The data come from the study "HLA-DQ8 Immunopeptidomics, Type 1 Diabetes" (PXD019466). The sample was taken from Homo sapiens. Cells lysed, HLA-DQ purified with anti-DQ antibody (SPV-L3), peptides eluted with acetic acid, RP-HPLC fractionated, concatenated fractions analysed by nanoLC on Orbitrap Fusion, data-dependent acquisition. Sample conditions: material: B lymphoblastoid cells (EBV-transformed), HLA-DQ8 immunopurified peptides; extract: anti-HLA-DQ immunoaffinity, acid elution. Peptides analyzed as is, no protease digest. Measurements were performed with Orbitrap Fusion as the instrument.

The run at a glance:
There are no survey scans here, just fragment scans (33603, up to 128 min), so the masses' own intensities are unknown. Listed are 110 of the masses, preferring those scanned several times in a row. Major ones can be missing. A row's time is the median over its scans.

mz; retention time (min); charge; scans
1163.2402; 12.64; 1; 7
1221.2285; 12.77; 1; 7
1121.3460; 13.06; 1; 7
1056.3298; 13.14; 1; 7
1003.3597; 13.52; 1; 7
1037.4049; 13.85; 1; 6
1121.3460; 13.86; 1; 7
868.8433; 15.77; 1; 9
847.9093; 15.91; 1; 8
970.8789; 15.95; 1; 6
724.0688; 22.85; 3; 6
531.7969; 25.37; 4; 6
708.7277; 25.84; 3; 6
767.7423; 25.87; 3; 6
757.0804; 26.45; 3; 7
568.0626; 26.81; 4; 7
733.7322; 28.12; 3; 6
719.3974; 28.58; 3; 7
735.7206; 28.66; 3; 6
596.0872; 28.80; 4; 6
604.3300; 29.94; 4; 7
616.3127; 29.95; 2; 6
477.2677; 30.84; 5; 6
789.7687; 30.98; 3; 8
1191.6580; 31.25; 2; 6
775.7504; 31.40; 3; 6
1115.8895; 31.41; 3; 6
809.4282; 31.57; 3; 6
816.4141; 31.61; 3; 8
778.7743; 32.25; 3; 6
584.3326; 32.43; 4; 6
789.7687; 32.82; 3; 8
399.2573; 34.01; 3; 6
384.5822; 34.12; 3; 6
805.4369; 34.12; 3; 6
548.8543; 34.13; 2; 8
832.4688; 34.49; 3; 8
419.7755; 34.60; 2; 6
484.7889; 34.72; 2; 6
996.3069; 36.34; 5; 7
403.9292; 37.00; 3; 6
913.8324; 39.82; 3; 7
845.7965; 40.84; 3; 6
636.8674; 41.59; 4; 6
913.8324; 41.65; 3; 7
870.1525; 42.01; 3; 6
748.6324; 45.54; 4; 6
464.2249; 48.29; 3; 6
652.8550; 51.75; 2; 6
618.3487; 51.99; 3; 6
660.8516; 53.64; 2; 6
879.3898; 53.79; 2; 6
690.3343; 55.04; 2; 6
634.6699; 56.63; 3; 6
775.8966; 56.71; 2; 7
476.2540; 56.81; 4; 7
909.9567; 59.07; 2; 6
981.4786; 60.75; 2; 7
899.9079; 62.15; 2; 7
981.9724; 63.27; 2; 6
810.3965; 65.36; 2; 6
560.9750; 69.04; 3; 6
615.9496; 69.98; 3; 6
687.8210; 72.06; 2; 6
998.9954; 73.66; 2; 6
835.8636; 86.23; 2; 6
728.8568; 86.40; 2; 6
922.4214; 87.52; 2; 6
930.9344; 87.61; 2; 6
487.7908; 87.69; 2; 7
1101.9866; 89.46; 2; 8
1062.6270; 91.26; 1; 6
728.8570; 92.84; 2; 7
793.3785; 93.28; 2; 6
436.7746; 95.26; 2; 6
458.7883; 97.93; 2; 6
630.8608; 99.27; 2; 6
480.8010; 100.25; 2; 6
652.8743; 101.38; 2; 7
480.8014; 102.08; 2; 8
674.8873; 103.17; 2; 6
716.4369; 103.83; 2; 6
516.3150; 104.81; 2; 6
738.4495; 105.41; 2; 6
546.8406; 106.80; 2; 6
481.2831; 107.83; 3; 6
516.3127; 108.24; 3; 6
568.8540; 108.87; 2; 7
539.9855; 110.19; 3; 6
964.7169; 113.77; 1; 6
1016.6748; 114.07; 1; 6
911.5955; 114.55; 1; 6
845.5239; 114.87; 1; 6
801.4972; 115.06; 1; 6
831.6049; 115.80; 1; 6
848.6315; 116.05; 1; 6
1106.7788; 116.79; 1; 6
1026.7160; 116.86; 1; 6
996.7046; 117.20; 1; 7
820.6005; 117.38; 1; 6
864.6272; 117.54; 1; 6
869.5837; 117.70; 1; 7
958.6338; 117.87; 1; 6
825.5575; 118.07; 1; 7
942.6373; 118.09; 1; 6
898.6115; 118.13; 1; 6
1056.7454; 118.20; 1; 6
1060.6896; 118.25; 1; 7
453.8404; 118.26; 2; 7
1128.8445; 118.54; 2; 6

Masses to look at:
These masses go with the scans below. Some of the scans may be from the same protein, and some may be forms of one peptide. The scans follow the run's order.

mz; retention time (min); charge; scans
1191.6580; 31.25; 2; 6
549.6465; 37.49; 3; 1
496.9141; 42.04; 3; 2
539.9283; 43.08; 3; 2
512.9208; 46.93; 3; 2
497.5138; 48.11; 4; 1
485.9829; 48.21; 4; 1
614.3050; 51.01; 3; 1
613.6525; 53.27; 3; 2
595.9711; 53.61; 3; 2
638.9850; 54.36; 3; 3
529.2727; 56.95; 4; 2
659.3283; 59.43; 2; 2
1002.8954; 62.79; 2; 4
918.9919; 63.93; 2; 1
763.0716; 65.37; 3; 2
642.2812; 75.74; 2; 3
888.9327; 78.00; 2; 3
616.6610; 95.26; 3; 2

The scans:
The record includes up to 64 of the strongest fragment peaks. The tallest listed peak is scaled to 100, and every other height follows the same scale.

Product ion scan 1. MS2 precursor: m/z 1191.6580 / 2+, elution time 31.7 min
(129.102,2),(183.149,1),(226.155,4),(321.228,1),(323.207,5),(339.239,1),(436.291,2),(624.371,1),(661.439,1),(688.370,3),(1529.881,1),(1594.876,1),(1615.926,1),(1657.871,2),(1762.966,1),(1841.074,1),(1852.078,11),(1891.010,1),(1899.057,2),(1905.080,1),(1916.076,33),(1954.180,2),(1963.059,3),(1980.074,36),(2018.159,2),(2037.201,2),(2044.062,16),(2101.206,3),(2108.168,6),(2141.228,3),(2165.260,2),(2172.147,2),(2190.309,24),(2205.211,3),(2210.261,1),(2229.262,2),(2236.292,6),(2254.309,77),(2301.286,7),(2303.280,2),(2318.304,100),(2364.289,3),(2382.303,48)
Proposed peptide: unknown

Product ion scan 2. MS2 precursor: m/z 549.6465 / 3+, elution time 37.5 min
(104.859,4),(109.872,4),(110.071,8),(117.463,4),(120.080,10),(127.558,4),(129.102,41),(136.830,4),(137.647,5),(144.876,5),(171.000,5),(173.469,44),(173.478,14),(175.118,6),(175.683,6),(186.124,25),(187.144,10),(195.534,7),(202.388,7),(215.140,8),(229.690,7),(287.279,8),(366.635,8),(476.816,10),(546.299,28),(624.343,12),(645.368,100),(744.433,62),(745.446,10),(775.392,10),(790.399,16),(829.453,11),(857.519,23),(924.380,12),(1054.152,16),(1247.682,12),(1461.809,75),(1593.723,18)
Proposed peptide: GKTIENFLVVNKER
Match probability: 99%
Could also be: none in contention
From: Myelin regulatory factor (MYRF, Q9Y2G1)
Annotated peaks: immonium F at 120.080, y1+ at 175.118, b2+ at 186.124, int. TI-CO at 187.144, int. TI at 215.140, y4+ at 546.299, y10++ at 624.343, y5+ at 645.368, y6+ at 744.433, b7+ at 790.399, y7+ at 857.519, y10+ at 1247.682, y12+ at 1461.809

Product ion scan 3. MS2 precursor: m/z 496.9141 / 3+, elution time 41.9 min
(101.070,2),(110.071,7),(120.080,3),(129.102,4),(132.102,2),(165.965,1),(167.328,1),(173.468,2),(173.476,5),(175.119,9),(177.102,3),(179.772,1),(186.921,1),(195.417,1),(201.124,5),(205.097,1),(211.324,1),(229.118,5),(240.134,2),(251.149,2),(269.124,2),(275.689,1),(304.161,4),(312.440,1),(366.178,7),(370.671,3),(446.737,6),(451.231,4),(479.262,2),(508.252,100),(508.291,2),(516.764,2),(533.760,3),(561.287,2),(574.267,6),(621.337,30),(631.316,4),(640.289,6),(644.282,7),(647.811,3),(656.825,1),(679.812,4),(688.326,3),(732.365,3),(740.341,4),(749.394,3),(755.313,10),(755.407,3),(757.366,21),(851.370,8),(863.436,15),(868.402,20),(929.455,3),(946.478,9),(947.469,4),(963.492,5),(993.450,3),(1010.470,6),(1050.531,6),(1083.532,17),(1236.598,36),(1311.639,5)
Proposed peptide: IDIHM(ox)NQIGFER
Match probability: 99%
Could also be: none in contention
From: Procollagen-lysine,2-oxoglutarate 5-dioxygenase 1 (PLOD1, Q02809)
Annotated peaks: immonium Q at 101.070, immonium H at 110.071, immonium F at 120.080, y1+ at 175.119, int. GF-CO at 177.102, a2+ at 201.124, int. GF at 205.097, b2+ at 229.118, b4++ at 240.134, int. IH at 251.149, y2+ at 304.161, int. DIH at 366.178, b6++ at 370.671, y3+ at 451.231, b4+ at 479.262, y4+ at 508.252, y9++ at 574.267, y5+ at 621.337, y11-NH3++ at 679.812, y11++ at 688.326, y6-NH3+ at 732.365, b6+ at 740.341, y6+ at 749.394, b7-NH3+ at 851.370, y7+ at 863.436, b7+ at 868.402, y8-CH4SO+ at 946.478, y8-NH3+ at 993.450, y8+ at 1010.470, y9-CH4SO+ at 1083.532, y11-CH4SO+ at 1311.639

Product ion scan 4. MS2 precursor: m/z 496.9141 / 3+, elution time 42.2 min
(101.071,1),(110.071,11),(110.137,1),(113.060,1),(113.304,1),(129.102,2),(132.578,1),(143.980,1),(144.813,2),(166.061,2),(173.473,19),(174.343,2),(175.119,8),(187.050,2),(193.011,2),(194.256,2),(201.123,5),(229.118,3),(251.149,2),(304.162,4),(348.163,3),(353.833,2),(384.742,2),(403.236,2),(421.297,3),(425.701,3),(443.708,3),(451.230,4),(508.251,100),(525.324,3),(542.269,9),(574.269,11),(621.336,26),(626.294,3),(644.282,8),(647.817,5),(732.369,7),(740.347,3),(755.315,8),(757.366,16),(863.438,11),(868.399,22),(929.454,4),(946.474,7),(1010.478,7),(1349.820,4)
The same precursor as scan 3 and at about the same time. Recurring here: that scan's y1+, y2+, y3+, y4+, y5+, y7+, y8+ and y9++.
Proposed peptide: IDIHM(ox)NQIGFER
Match probability: 99%
Could also be: none in contention
From: Procollagen-lysine,2-oxoglutarate 5-dioxygenase 1 (PLOD1, Q02809)
Annotated peaks: immonium Q at 101.071, immonium H at 110.071, y1+ at 175.119, a2+ at 201.123, b2+ at 229.118, int. IH at 251.149, y2+ at 304.162, b7-H2O++ at 425.701, y3+ at 451.230, y4+ at 508.251, y9-CH4SO++ at 542.269, y9++ at 574.269, y5+ at 621.336, b5+ at 626.294, y6-NH3+ at 732.369, b6+ at 740.347, y7+ at 863.438, b7+ at 868.399, y8-CH4SO+ at 946.474, y8+ at 1010.478

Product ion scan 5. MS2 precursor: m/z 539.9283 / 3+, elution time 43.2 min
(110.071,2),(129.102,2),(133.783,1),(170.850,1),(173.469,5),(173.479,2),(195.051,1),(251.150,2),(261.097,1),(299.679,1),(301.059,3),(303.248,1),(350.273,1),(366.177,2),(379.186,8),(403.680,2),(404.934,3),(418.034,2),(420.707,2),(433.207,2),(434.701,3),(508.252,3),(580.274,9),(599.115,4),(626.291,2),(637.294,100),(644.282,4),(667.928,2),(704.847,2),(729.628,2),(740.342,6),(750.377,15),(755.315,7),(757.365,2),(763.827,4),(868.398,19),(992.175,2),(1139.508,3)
Relative to scan 3, the neutral mass is about 129.04 Da heavier. Recurring here: that scan's b6+ and b7+. Moved by the same mass: that scan's y2+ to 433.207 (y3+ here), y3+ to 580.274 (y4+ here), y4+ to 637.294 (y5+ here), y5+ to 750.377 (y6+ here), y8+ to 1139.508 (y9+ here).
Proposed peptide: IDIHM(ox)NQIGFERE
Match probability: 98%
Could also be: none in contention
From: Procollagen-lysine,2-oxoglutarate 5-dioxygenase 1 (PLOD1, Q02809)
Annotated peaks: immonium H at 110.071, int. IH at 251.150, int. DIH at 366.177, y3+ at 433.207, b7++ at 434.701, y4+ at 580.274, b5+ at 626.291, y5+ at 637.294, b6+ at 740.342, y6+ at 750.377, b7+ at 868.398, y9+ at 1139.508

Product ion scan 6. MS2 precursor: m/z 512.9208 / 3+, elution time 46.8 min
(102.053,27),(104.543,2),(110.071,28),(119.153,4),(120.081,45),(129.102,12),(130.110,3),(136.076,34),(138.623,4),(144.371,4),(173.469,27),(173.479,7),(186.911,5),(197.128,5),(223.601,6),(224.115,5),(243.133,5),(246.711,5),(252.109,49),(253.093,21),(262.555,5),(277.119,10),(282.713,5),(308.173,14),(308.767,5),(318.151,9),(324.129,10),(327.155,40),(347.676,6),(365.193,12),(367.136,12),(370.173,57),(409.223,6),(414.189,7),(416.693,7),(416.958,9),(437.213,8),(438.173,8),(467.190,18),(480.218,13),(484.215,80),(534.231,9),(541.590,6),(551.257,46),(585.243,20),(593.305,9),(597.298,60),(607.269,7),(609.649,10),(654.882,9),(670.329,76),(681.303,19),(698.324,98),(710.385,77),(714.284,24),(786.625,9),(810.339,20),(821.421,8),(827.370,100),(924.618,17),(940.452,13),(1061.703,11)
Proposed peptide: IGHENFELINHDV
Match probability: 99%
Could also be: none in contention
From: UDP-glucuronic acid decarboxylase 1 (UXS1, Q8NBZ7)
Annotated peaks: immonium E at 102.053, immonium H at 110.071, immonium F at 120.081, int. NH-CO at 224.115, int. EL at 243.133, int. NH at 252.109, int. HD at 253.093, int. FE at 277.119, b3+ at 308.173, int. GHE at 324.129, int. INH at 365.193, int. NHD at 367.136, y3+ at 370.173, b7++ at 414.189, b4+ at 437.213, int. GHEN at 438.173, y4-NH3+ at 467.190, int. INHD at 480.218, y4+ at 484.215, b5-NH3+ at 534.231, b5+ at 551.257, y5+ at 597.298, a6+ at 670.329, b6-NH3+ at 681.303, b6+ at 698.324, y6+ at 710.385, b7-NH3+ at 810.339, y7-H2O+ at 821.421, b7+ at 827.370, b8+ at 940.452

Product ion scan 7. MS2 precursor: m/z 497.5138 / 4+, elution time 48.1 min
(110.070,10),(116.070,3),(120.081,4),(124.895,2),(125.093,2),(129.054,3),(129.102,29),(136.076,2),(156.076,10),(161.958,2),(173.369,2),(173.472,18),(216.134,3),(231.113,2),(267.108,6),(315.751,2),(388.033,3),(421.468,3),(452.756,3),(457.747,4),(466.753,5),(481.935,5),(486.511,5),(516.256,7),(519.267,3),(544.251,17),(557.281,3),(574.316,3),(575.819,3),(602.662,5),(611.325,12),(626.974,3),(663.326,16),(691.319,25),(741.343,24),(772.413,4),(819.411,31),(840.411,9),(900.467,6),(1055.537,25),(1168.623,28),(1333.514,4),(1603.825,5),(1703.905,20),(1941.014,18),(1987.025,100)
Proposed peptide: (pyro)-QFREFKLSKVWRDQH
Match probability: 99%
Could also be: none in contention
From: Transferrin receptor protein 1 (TFRC, P02786)
Annotated peaks: immonium H at 110.070, immonium F at 120.081, y1+ at 156.076, int. SK at 216.134, a2+ at 231.113, y2-NH3+ at 267.108, b7-H2O++ at 457.747, b7++ at 466.753, y11+++ at 481.935, a4+ at 516.256, y8-H2O++ at 519.267, b4+ at 544.251, int. VWRD at 557.281, b9++ at 574.316, b14+++ at 611.325, a5+ at 663.326, b5+ at 691.319, y5+ at 741.343, b6+ at 819.411, y6+ at 840.411, y8+ at 1055.537, y9+ at 1168.623, b13+ at 1703.905, precursor+ at 1987.025

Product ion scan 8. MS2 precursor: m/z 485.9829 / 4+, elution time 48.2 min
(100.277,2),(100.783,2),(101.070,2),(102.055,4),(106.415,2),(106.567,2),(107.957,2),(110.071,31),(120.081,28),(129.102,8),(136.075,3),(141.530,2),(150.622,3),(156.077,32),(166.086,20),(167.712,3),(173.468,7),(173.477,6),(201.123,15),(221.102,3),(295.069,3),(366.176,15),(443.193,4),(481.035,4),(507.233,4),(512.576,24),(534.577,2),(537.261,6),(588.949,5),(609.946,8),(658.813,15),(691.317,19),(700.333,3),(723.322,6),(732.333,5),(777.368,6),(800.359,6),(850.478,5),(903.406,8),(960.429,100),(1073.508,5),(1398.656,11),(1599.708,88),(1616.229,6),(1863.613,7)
Relative to scan 5, the neutral mass is about 323.14 Da heavier. Moved by the same mass: that scan's y4+ to 903.406 (y6+ here), y5+ to 960.429 (y7+ here), y6+ to 1073.508 (y8+ here).
Proposed peptide: IDIHM(ox)NQIGFEREWH
Match probability: 90%
Could also be: none in contention
From: Procollagen-lysine,2-oxoglutarate 5-dioxygenase 1 (PLOD1, Q02809)
Annotated peaks: immonium Q at 101.070, immonium E at 102.055, immonium H at 110.071, immonium F at 120.081, y1+ at 156.077, a2+ at 201.123, int. DIH at 366.176, y8++ at 537.261, y14+++ at 609.946, y12++ at 800.359, y6+ at 903.406, y7+ at 960.429, y8+ at 1073.508, y11-CH4SO+ at 1398.656, y12+ at 1599.708

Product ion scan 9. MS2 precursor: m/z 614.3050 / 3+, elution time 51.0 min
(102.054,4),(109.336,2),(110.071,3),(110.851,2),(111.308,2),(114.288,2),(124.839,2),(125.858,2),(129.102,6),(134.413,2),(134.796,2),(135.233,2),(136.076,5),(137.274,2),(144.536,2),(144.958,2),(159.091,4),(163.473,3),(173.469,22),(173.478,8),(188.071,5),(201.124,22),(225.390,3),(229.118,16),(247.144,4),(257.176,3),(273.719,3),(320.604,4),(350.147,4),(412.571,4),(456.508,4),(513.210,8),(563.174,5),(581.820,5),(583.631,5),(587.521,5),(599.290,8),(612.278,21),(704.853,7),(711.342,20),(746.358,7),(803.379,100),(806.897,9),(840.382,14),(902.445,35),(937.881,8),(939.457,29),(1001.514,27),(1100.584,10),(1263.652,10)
Proposed peptide: VEPDHYVVVGAQRDAW
Match probability: 90%
Could also be: none in contention
From: Transferrin receptor protein 1 (TFRC, P02786)
Annotated peaks: immonium E at 102.054, immonium H at 110.071, immonium Y at 136.076, immonium W at 159.091, a2+ at 201.124, b2+ at 229.118, int. PDH at 350.147, int. PDHY at 513.210, int. PDHYV at 612.278, int. PDHYVV at 711.342, y6+ at 746.358, y7+ at 803.379, y14++ at 806.897, b7+ at 840.382, y8+ at 902.445, b8+ at 939.457, y9+ at 1001.514, y10+ at 1100.584, y11+ at 1263.652

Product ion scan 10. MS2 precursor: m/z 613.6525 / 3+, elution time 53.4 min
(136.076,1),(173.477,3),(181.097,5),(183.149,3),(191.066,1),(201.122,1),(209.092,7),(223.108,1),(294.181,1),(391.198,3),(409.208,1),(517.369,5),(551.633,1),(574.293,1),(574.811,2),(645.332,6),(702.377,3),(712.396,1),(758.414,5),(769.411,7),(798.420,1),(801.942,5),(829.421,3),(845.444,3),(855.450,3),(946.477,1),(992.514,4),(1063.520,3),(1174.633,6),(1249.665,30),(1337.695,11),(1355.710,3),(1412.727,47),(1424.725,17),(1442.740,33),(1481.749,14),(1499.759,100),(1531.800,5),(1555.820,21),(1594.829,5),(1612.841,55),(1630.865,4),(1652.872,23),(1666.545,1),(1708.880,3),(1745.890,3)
Proposed peptide: EPLSYTRFSLARQVDG
Match probability: 99%
Could also be: none in contention
From: Transferrin receptor protein 1 (TFRC, P02786)
Annotated peaks: immonium Y at 136.076, y2+ at 191.066, int. LS at 201.122, b2-H2O+ at 209.092, b4-H2O+ at 409.208, y5+ at 574.293, y10++ at 574.811, y6+ at 645.332, b12-H2O++ at 702.377, y7+ at 758.414, b7-H2O+ at 829.421, y8+ at 845.444, y15++ at 855.450, y9+ at 992.514, b9-H2O+ at 1063.520, y11+ at 1249.665, y12+ at 1412.727, y13-H2O+ at 1481.749, y13+ at 1499.759, b13-H2O+ at 1531.800, y14-H2O+ at 1594.829, y14+ at 1612.841, b14-H2O+ at 1630.865, b15-H2O+ at 1745.890

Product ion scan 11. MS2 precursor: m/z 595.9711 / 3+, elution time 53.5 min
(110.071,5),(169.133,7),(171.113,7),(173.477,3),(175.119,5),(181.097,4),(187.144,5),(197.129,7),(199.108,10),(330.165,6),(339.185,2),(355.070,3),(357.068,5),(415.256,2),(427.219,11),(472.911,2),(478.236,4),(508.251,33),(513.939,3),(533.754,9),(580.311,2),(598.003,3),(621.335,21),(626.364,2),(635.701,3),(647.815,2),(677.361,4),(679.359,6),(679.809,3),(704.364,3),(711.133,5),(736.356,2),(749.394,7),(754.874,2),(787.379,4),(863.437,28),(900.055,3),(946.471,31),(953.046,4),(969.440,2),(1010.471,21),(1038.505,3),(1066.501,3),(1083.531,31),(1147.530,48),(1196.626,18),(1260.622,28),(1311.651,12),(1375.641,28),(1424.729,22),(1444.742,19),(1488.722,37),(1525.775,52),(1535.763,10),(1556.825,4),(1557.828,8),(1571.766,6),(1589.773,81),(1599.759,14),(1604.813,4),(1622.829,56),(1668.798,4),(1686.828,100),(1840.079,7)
Against scan 3, the neutral mass is about 297.17 Da heavier. The peaks in common include that scan's y1+, y4+, y5+, y6+, y7+ and y8+.
Proposed peptide: VPTIDIHM(ox)NQIGFER
Match probability: 99%
Could also be: none in contention
From: Procollagen-lysine,2-oxoglutarate 5-dioxygenase 1 (PLOD1, Q02809)
Annotated peaks: immonium H at 110.071, a2+ at 169.133, int. IG at 171.113, y1+ at 175.119, int. PT-H2O at 181.097, b2+ at 197.129, int. PT at 199.108, int. TID at 330.165, int. PTID at 427.219, y4+ at 508.251, y5+ at 621.335, int. PTIDIH at 677.361, y11-NH3++ at 679.809, y12-NH3++ at 736.356, y6+ at 749.394, y7+ at 863.437, y8-CH4SO+ at 946.471, y8+ at 1010.471, y9-CH4SO+ at 1083.531, y9+ at 1147.530, y10+ at 1260.622, y11-CH4SO+ at 1311.651, y11+ at 1375.641, y12-CH4SO+ at 1424.729, y12+ at 1488.722, y13-CH4SO+ at 1525.775, y13-H2O+ at 1571.766, y13+ at 1589.773, y14-CH4SO+ at 1622.829, y14+ at 1686.828

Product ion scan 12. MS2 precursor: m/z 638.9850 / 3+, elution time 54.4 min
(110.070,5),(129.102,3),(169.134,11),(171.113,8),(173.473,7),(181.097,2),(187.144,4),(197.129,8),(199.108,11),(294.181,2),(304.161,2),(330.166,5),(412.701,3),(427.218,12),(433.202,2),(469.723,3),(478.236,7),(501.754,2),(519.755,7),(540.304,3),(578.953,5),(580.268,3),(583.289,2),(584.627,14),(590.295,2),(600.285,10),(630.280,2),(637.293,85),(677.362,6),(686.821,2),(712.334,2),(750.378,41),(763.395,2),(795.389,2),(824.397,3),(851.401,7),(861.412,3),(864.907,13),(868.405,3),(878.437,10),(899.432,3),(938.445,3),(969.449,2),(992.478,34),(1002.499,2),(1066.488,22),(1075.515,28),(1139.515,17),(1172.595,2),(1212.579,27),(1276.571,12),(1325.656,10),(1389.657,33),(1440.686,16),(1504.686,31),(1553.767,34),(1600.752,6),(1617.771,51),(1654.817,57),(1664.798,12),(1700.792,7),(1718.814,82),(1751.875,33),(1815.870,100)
Against scan 11, this peptide measures about 129.04 Da heavier. Shared peaks include scan 11's b2+. Shifted by that mass: that scan's y1+ to 304.161 (y2+ here), y4+ to 637.293 (y5+ here), y5+ to 750.378 (y6+ here), y6+ to 878.437 (y7+ here), y7+ to 992.478 (y8+ here).
Proposed peptide: VPTIDIHM(ox)NQIGFERE
Match probability: 99%
Could also be: none in contention
From: Procollagen-lysine,2-oxoglutarate 5-dioxygenase 1 (PLOD1, Q02809)
Annotated peaks: immonium H at 110.070, a2+ at 169.134, int. IG at 171.113, int. PT-H2O at 181.097, b2+ at 197.129, int. PT at 199.108, y2+ at 304.161, int. TID at 330.166, int. PTID at 427.218, y3+ at 433.202, int. PTIDI at 540.304, y4+ at 580.268, b10++ at 583.289, y10-NH3++ at 630.280, y5+ at 637.293, int. PTIDIH at 677.362, y11-NH3++ at 686.821, y6+ at 750.378, y14-NH3++ at 851.401, y7-NH3+ at 861.412, y7+ at 878.437, y15-H2O++ at 899.432, y8+ at 992.478, y9-CH4SO+ at 1075.515, y9+ at 1139.515, y10-CH4SO+ at 1212.579, y10+ at 1276.571, y11-CH4SO+ at 1325.656, y11+ at 1389.657, y12-CH4SO+ at 1440.686, y12+ at 1504.686, y13-CH4SO+ at 1553.767, y13-NH3+ at 1600.752, y13+ at 1617.771, y14-CH4SO+ at 1654.817, y14-H2O+ at 1700.792, y14+ at 1718.814, y15-CH4SO+ at 1751.875, y15+ at 1815.870

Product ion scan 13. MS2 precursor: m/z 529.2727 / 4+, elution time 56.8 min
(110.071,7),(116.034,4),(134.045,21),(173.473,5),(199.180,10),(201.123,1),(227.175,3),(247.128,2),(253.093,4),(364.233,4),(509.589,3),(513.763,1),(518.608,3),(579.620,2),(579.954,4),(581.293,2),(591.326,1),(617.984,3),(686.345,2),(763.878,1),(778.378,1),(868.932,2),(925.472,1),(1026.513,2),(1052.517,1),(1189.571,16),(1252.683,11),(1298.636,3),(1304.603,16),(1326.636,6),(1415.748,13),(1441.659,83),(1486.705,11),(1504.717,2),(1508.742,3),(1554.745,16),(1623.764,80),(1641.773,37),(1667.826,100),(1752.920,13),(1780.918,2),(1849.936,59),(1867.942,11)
Proposed peptide: IIHDFQRGLTAYHDISLD
Match probability: 98%
Could also be: none in contention
From: Integral membrane protein 2C (ITM2C, Q9NQX7)
Annotated peaks: immonium H at 110.071, y1-H2O+ at 116.034, y1+ at 134.045, a2+ at 199.180, int. IS at 201.123, b2+ at 227.175, y2+ at 247.128, int. HD at 253.093, b3+ at 364.233, b10++ at 591.326, b16-H2O++ at 925.472, b11+ at 1252.683, b12+ at 1415.748, b14+ at 1667.826, a15+ at 1752.920, b15+ at 1780.918, b16-H2O+ at 1849.936, b16+ at 1867.942

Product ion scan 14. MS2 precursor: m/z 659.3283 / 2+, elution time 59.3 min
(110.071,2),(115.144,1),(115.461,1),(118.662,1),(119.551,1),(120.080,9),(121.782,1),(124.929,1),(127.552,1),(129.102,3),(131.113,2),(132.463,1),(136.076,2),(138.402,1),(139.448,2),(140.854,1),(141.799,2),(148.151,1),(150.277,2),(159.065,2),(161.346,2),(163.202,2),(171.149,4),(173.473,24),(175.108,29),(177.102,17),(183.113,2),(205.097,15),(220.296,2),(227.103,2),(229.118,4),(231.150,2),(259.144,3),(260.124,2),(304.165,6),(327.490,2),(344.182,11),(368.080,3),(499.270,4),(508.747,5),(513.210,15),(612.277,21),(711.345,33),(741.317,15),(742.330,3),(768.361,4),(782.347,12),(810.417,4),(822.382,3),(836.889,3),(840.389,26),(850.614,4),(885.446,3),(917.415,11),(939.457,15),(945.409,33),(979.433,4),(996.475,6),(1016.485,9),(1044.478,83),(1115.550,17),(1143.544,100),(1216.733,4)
Proposed peptide: GFVEPDHYVVVG
Match probability: 98%
Could also be: none in contention
From: Transferrin receptor protein 1 (TFRC, P02786)
Annotated peaks: immonium H at 110.071, immonium F at 120.080, immonium Y at 136.076, y2+ at 175.108, a2+ at 177.102, b2+ at 205.097, int. EP at 227.103, int. VE at 229.118, b3+ at 304.165, int. PDHY at 513.210, int. PDHYV at 612.277, int. PDHYVV at 711.345, b7+ at 782.347, y8+ at 885.446, a8+ at 917.415, b8+ at 945.409, y9-H2O+ at 996.475, a9+ at 1016.485, b9+ at 1044.478, a10+ at 1115.550, b10+ at 1143.544

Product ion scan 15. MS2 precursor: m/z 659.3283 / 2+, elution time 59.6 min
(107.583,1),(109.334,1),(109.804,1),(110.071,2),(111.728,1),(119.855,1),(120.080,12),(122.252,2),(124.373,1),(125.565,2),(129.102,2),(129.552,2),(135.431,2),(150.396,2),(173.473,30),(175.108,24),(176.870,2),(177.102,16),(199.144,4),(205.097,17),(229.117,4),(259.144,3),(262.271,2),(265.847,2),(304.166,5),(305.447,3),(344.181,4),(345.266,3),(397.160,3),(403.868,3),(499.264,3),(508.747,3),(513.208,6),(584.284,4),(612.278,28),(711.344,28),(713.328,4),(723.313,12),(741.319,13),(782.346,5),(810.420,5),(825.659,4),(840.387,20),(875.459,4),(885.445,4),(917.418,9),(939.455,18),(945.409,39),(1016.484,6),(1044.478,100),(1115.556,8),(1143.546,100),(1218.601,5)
Same precursor as scan 14 and at about the same time. Shared peaks include that scan's b2+, b3+, b7+, b8+, b9+, b10+, y2+ and y8+.
Proposed peptide: GFVEPDHYVVVG
Match probability: 98%
Could also be: none in contention
From: Transferrin receptor protein 1 (TFRC, P02786)
Annotated peaks: immonium H at 110.071, immonium F at 120.080, y2+ at 175.108, a2+ at 177.102, int. VV at 199.144, b2+ at 205.097, int. VE at 229.117, b3+ at 304.166, int. HYVV at 499.264, int. PDHY at 513.208, int. PDHYV at 612.278, int. PDHYVV at 711.344, b7+ at 782.346, y8+ at 885.445, a8+ at 917.418, b8+ at 945.409, a9+ at 1016.484, b9+ at 1044.478, a10+ at 1115.556, b10+ at 1143.546

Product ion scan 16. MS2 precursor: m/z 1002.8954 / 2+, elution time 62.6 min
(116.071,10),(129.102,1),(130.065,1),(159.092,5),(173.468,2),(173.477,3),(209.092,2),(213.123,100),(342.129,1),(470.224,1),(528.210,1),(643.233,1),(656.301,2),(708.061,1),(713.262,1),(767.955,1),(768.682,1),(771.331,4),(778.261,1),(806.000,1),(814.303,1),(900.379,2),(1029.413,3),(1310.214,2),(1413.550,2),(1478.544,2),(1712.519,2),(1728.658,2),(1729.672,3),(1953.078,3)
Proposed peptide: KPEDWDEEM(ox)DGEWEPP
Match probability: 90%
Could also be: none in contention
From: Calreticulin (CALR, P27797)
Annotated peaks: y1+ at 116.071, immonium W at 159.092, y2+ at 213.123, int. PED at 342.129, b4+ at 470.224, int. PEDW at 528.210, int. PEDWD at 643.233, b5+ at 656.301, b6+ at 771.331, b7+ at 900.379, b8+ at 1029.413, b12-CH4SO+ at 1413.550, b14-CH4SO+ at 1728.658, b14-CH4SO+ isotope at 1729.672

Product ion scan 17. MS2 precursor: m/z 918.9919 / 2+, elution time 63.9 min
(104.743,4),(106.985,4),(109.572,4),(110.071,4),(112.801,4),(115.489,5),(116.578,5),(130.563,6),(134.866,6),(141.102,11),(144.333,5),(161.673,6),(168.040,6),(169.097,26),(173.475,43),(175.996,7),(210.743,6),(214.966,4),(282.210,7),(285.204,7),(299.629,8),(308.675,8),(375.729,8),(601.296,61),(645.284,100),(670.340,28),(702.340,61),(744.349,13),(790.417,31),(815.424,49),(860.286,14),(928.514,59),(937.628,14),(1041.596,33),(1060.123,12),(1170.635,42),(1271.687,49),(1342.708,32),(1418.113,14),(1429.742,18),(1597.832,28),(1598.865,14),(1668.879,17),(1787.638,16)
Proposed peptide: APAPASATEILLTPAREE
Match probability: 99%
Could also be: none in contention
From: Integral membrane protein 2C (ITM2C, Q9NQX7)
Annotated peaks: a2+ at 141.102, b2+ at 169.097, y5+ at 601.296, y6+ at 702.340, y15-H2O++ at 790.417, y7+ at 815.424, y8+ at 928.514, y9+ at 1041.596, y10+ at 1170.635, y11+ at 1271.687, y12+ at 1342.708, y13+ at 1429.742, y15+ at 1597.832, y16+ at 1668.879

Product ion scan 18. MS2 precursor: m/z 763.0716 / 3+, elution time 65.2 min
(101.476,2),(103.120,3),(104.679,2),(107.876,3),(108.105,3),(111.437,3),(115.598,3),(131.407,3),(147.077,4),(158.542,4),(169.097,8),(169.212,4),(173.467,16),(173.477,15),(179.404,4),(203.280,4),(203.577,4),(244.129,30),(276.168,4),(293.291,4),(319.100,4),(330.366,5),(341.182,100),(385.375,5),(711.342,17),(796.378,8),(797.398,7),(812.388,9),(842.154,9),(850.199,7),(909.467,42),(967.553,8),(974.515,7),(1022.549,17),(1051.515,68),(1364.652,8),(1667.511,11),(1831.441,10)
Proposed peptide: APAPASATEILLTPAREEQPPQ
Match probability: 90%
Could also be: none in contention
From: Integral membrane protein 2C (ITM2C, Q9NQX7)
Annotated peaks: y1+ at 147.077, b2+ at 169.097, y2+ at 244.129, y3+ at 341.182, int. PAREEQ at 711.342, b9+ at 796.378, b10+ at 909.467, b11+ at 1022.549, y9+ at 1051.515

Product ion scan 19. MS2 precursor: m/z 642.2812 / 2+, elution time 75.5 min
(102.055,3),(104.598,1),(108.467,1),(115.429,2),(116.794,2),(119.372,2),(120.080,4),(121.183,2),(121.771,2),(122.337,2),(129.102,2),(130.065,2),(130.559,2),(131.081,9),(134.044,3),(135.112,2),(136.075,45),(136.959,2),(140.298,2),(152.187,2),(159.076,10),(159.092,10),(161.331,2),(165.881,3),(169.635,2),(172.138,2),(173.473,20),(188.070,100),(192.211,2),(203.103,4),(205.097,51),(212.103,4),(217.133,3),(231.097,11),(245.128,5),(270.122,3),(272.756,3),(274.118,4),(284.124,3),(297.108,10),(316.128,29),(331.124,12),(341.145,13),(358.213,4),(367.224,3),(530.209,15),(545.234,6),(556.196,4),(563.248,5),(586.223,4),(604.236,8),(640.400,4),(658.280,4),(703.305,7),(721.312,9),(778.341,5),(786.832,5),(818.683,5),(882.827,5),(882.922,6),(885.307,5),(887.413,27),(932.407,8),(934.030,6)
Proposed peptide: SAGDFGSVGATEW
Match probability: 90%
Could also be: none in contention
From: Transferrin receptor protein 1 (TFRC, P02786)
Annotated peaks: immonium E at 102.055, immonium F at 120.080, a2+ at 131.081, b2+ at 159.076, immonium W at 159.092, y1+ at 205.097, y2-H2O+ at 316.128, b4+ at 331.124, y5-H2O+ at 545.234, y5+ at 563.248, b7-H2O+ at 604.236, b8-H2O+ at 703.305, b8+ at 721.312, b9+ at 778.341, b11-H2O+ at 932.407

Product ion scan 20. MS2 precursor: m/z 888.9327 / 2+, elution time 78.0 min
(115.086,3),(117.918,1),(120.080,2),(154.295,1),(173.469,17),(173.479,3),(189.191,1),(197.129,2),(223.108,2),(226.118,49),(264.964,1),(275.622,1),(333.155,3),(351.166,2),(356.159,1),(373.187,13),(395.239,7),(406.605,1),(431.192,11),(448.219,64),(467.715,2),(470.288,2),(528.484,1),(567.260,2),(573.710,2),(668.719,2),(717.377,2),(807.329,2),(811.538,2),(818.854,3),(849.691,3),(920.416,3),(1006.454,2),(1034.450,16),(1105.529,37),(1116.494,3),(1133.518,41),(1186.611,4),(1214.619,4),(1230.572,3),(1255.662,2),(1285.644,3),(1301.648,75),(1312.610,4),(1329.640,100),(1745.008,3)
Proposed peptide: DENYERINVPVPQFG
Match probability: 99%
Could also be: none in contention
From: Integral membrane protein 2C (ITM2C, Q9NQX7)
Annotated peaks: immonium F at 120.080, int. VP at 197.129, y2+ at 223.108, int. PQ at 226.118, y3-H2O+ at 333.155, y3+ at 351.166, int. PQF at 373.187, y4-NH3+ at 431.192, y4+ at 448.219, b9++ at 567.260, b6+ at 807.329, b7+ at 920.416, a8+ at 1006.454, b8+ at 1034.450, a9+ at 1105.529, b9-NH3+ at 1116.494, b9+ at 1133.518, b10+ at 1230.572, a11+ at 1301.648, b11-NH3+ at 1312.610, b11+ at 1329.640

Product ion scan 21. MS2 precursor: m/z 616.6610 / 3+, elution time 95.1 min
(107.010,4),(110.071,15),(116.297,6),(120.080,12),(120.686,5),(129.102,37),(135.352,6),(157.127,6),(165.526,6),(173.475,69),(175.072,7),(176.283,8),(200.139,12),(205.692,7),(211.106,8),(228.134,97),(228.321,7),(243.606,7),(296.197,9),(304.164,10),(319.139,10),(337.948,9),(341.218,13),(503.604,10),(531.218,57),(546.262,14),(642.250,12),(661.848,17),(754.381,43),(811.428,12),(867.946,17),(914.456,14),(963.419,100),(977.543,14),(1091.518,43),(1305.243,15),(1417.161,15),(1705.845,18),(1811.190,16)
Proposed peptide: LNIFGVIKGFVEPDHY
Match probability: 90%
Could also be: none in contention
From: Transferrin receptor protein 1 (TFRC, P02786)
Annotated peaks: immonium H at 110.071, immonium F at 120.080, a2+ at 200.139, b2-NH3+ at 211.106, b2+ at 228.134, int. FGV at 304.164, y2+ at 319.139, b3+ at 341.218, y4+ at 531.218, y9++ at 546.262, y5-H2O+ at 642.250, y13++ at 754.381, y15++ at 867.946, y8+ at 963.419, y9+ at 1091.518

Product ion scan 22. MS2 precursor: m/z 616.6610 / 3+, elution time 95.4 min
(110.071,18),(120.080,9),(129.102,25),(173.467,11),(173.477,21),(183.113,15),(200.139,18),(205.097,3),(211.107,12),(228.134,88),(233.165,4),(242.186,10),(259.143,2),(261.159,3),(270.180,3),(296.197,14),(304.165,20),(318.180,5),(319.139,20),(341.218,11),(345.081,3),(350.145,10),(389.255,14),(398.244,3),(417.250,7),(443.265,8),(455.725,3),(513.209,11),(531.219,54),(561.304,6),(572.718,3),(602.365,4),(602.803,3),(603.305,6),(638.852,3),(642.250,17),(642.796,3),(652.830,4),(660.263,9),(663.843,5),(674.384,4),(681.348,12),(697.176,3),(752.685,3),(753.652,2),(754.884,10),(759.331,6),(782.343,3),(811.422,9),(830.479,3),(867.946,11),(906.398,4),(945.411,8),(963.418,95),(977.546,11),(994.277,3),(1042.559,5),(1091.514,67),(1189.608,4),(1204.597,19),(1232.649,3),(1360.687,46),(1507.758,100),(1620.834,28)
The same precursor as scan 21 and at about the same time. The peaks in common include that scan's b2+, b3+, y2+, y4+, y8+, y9+ and y15++.
Proposed peptide: LNIFGVIKGFVEPDHY
Match probability: 99%
Could also be: none in contention
From: Transferrin receptor protein 1 (TFRC, P02786)
Annotated peaks: immonium H at 110.071, immonium F at 120.080, a2+ at 200.139, int. FG at 205.097, b2-NH3+ at 211.107, b2+ at 228.134, int. IF-CO at 233.165, int. IK at 242.186, int. IF at 261.159, int. GVI at 270.180, int. FGV at 304.165, int. IFG at 318.180, y2+ at 319.139, b3+ at 341.218, int. PDH at 350.145, int. IFGV at 417.250, y4-H2O+ at 513.209, y4+ at 531.219, y10++ at 602.803, y5-H2O+ at 642.250, y5+ at 660.263, y6+ at 759.331, y15++ at 867.946, y7+ at 906.398, y8-H2O+ at 945.411, y8+ at 963.418, y9+ at 1091.514, y10+ at 1204.597, y12+ at 1360.687, y13+ at 1507.758, y14+ at 1620.834

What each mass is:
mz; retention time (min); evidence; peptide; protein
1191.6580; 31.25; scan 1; unassigned; -
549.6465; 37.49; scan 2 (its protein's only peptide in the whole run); GKTIENFLVVNKER; MYRF (rests on one peptide)
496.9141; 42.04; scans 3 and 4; IDIHM(ox)NQIGFER; PLOD1
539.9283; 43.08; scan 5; IDIHM(ox)NQIGFERE; PLOD1
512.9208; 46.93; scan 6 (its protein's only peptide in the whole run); IGHENFELINHDV; UXS1 (rests on one peptide)
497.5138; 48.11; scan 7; (pyro)-QFREFKLSKVWRDQH; TFRC
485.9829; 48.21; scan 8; IDIHM(ox)NQIGFEREWH; PLOD1
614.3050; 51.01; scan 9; VEPDHYVVVGAQRDAW; TFRC
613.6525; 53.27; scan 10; EPLSYTRFSLARQVDG; TFRC
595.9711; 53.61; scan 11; VPTIDIHM(ox)NQIGFER; PLOD1
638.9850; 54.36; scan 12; VPTIDIHM(ox)NQIGFERE; PLOD1
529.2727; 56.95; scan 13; IIHDFQRGLTAYHDISLD; ITM2C
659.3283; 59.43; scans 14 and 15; GFVEPDHYVVVG; TFRC
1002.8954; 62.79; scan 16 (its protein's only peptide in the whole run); KPEDWDEEM(ox)DGEWEPP; CALR (rests on one peptide)
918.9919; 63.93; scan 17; APAPASATEILLTPAREE; ITM2C
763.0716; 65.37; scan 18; APAPASATEILLTPAREEQPPQ; ITM2C
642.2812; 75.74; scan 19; SAGDFGSVGATEW; TFRC
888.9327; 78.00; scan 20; DENYERINVPVPQFG; ITM2C
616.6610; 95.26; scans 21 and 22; LNIFGVIKGFVEPDHY; TFRC

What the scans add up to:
- Scans 3, 4, 5, 8, 11 and 12: 5 peptides of Procollagen-lysine,2-oxoglutarate 5-dioxygenase 1 (PLOD1, Q02809). These scans cover residues 596-613 of its 727 residues.
- Scans 7, 9, 10, 14, 15, 19, 21 and 22: 6 peptides of Transferrin receptor protein 1 (TFRC, P02786). These scans cover residues 16-31, 172-186, 387-412 and 454-466 of its 760 residues.
- Scans 13, 17, 18 and 20: 4 peptides of Integral membrane protein 2C (ITM2C, Q9NQX7). These scans cover residues 25-46, 123-137 and 144-161 of its 267 residues.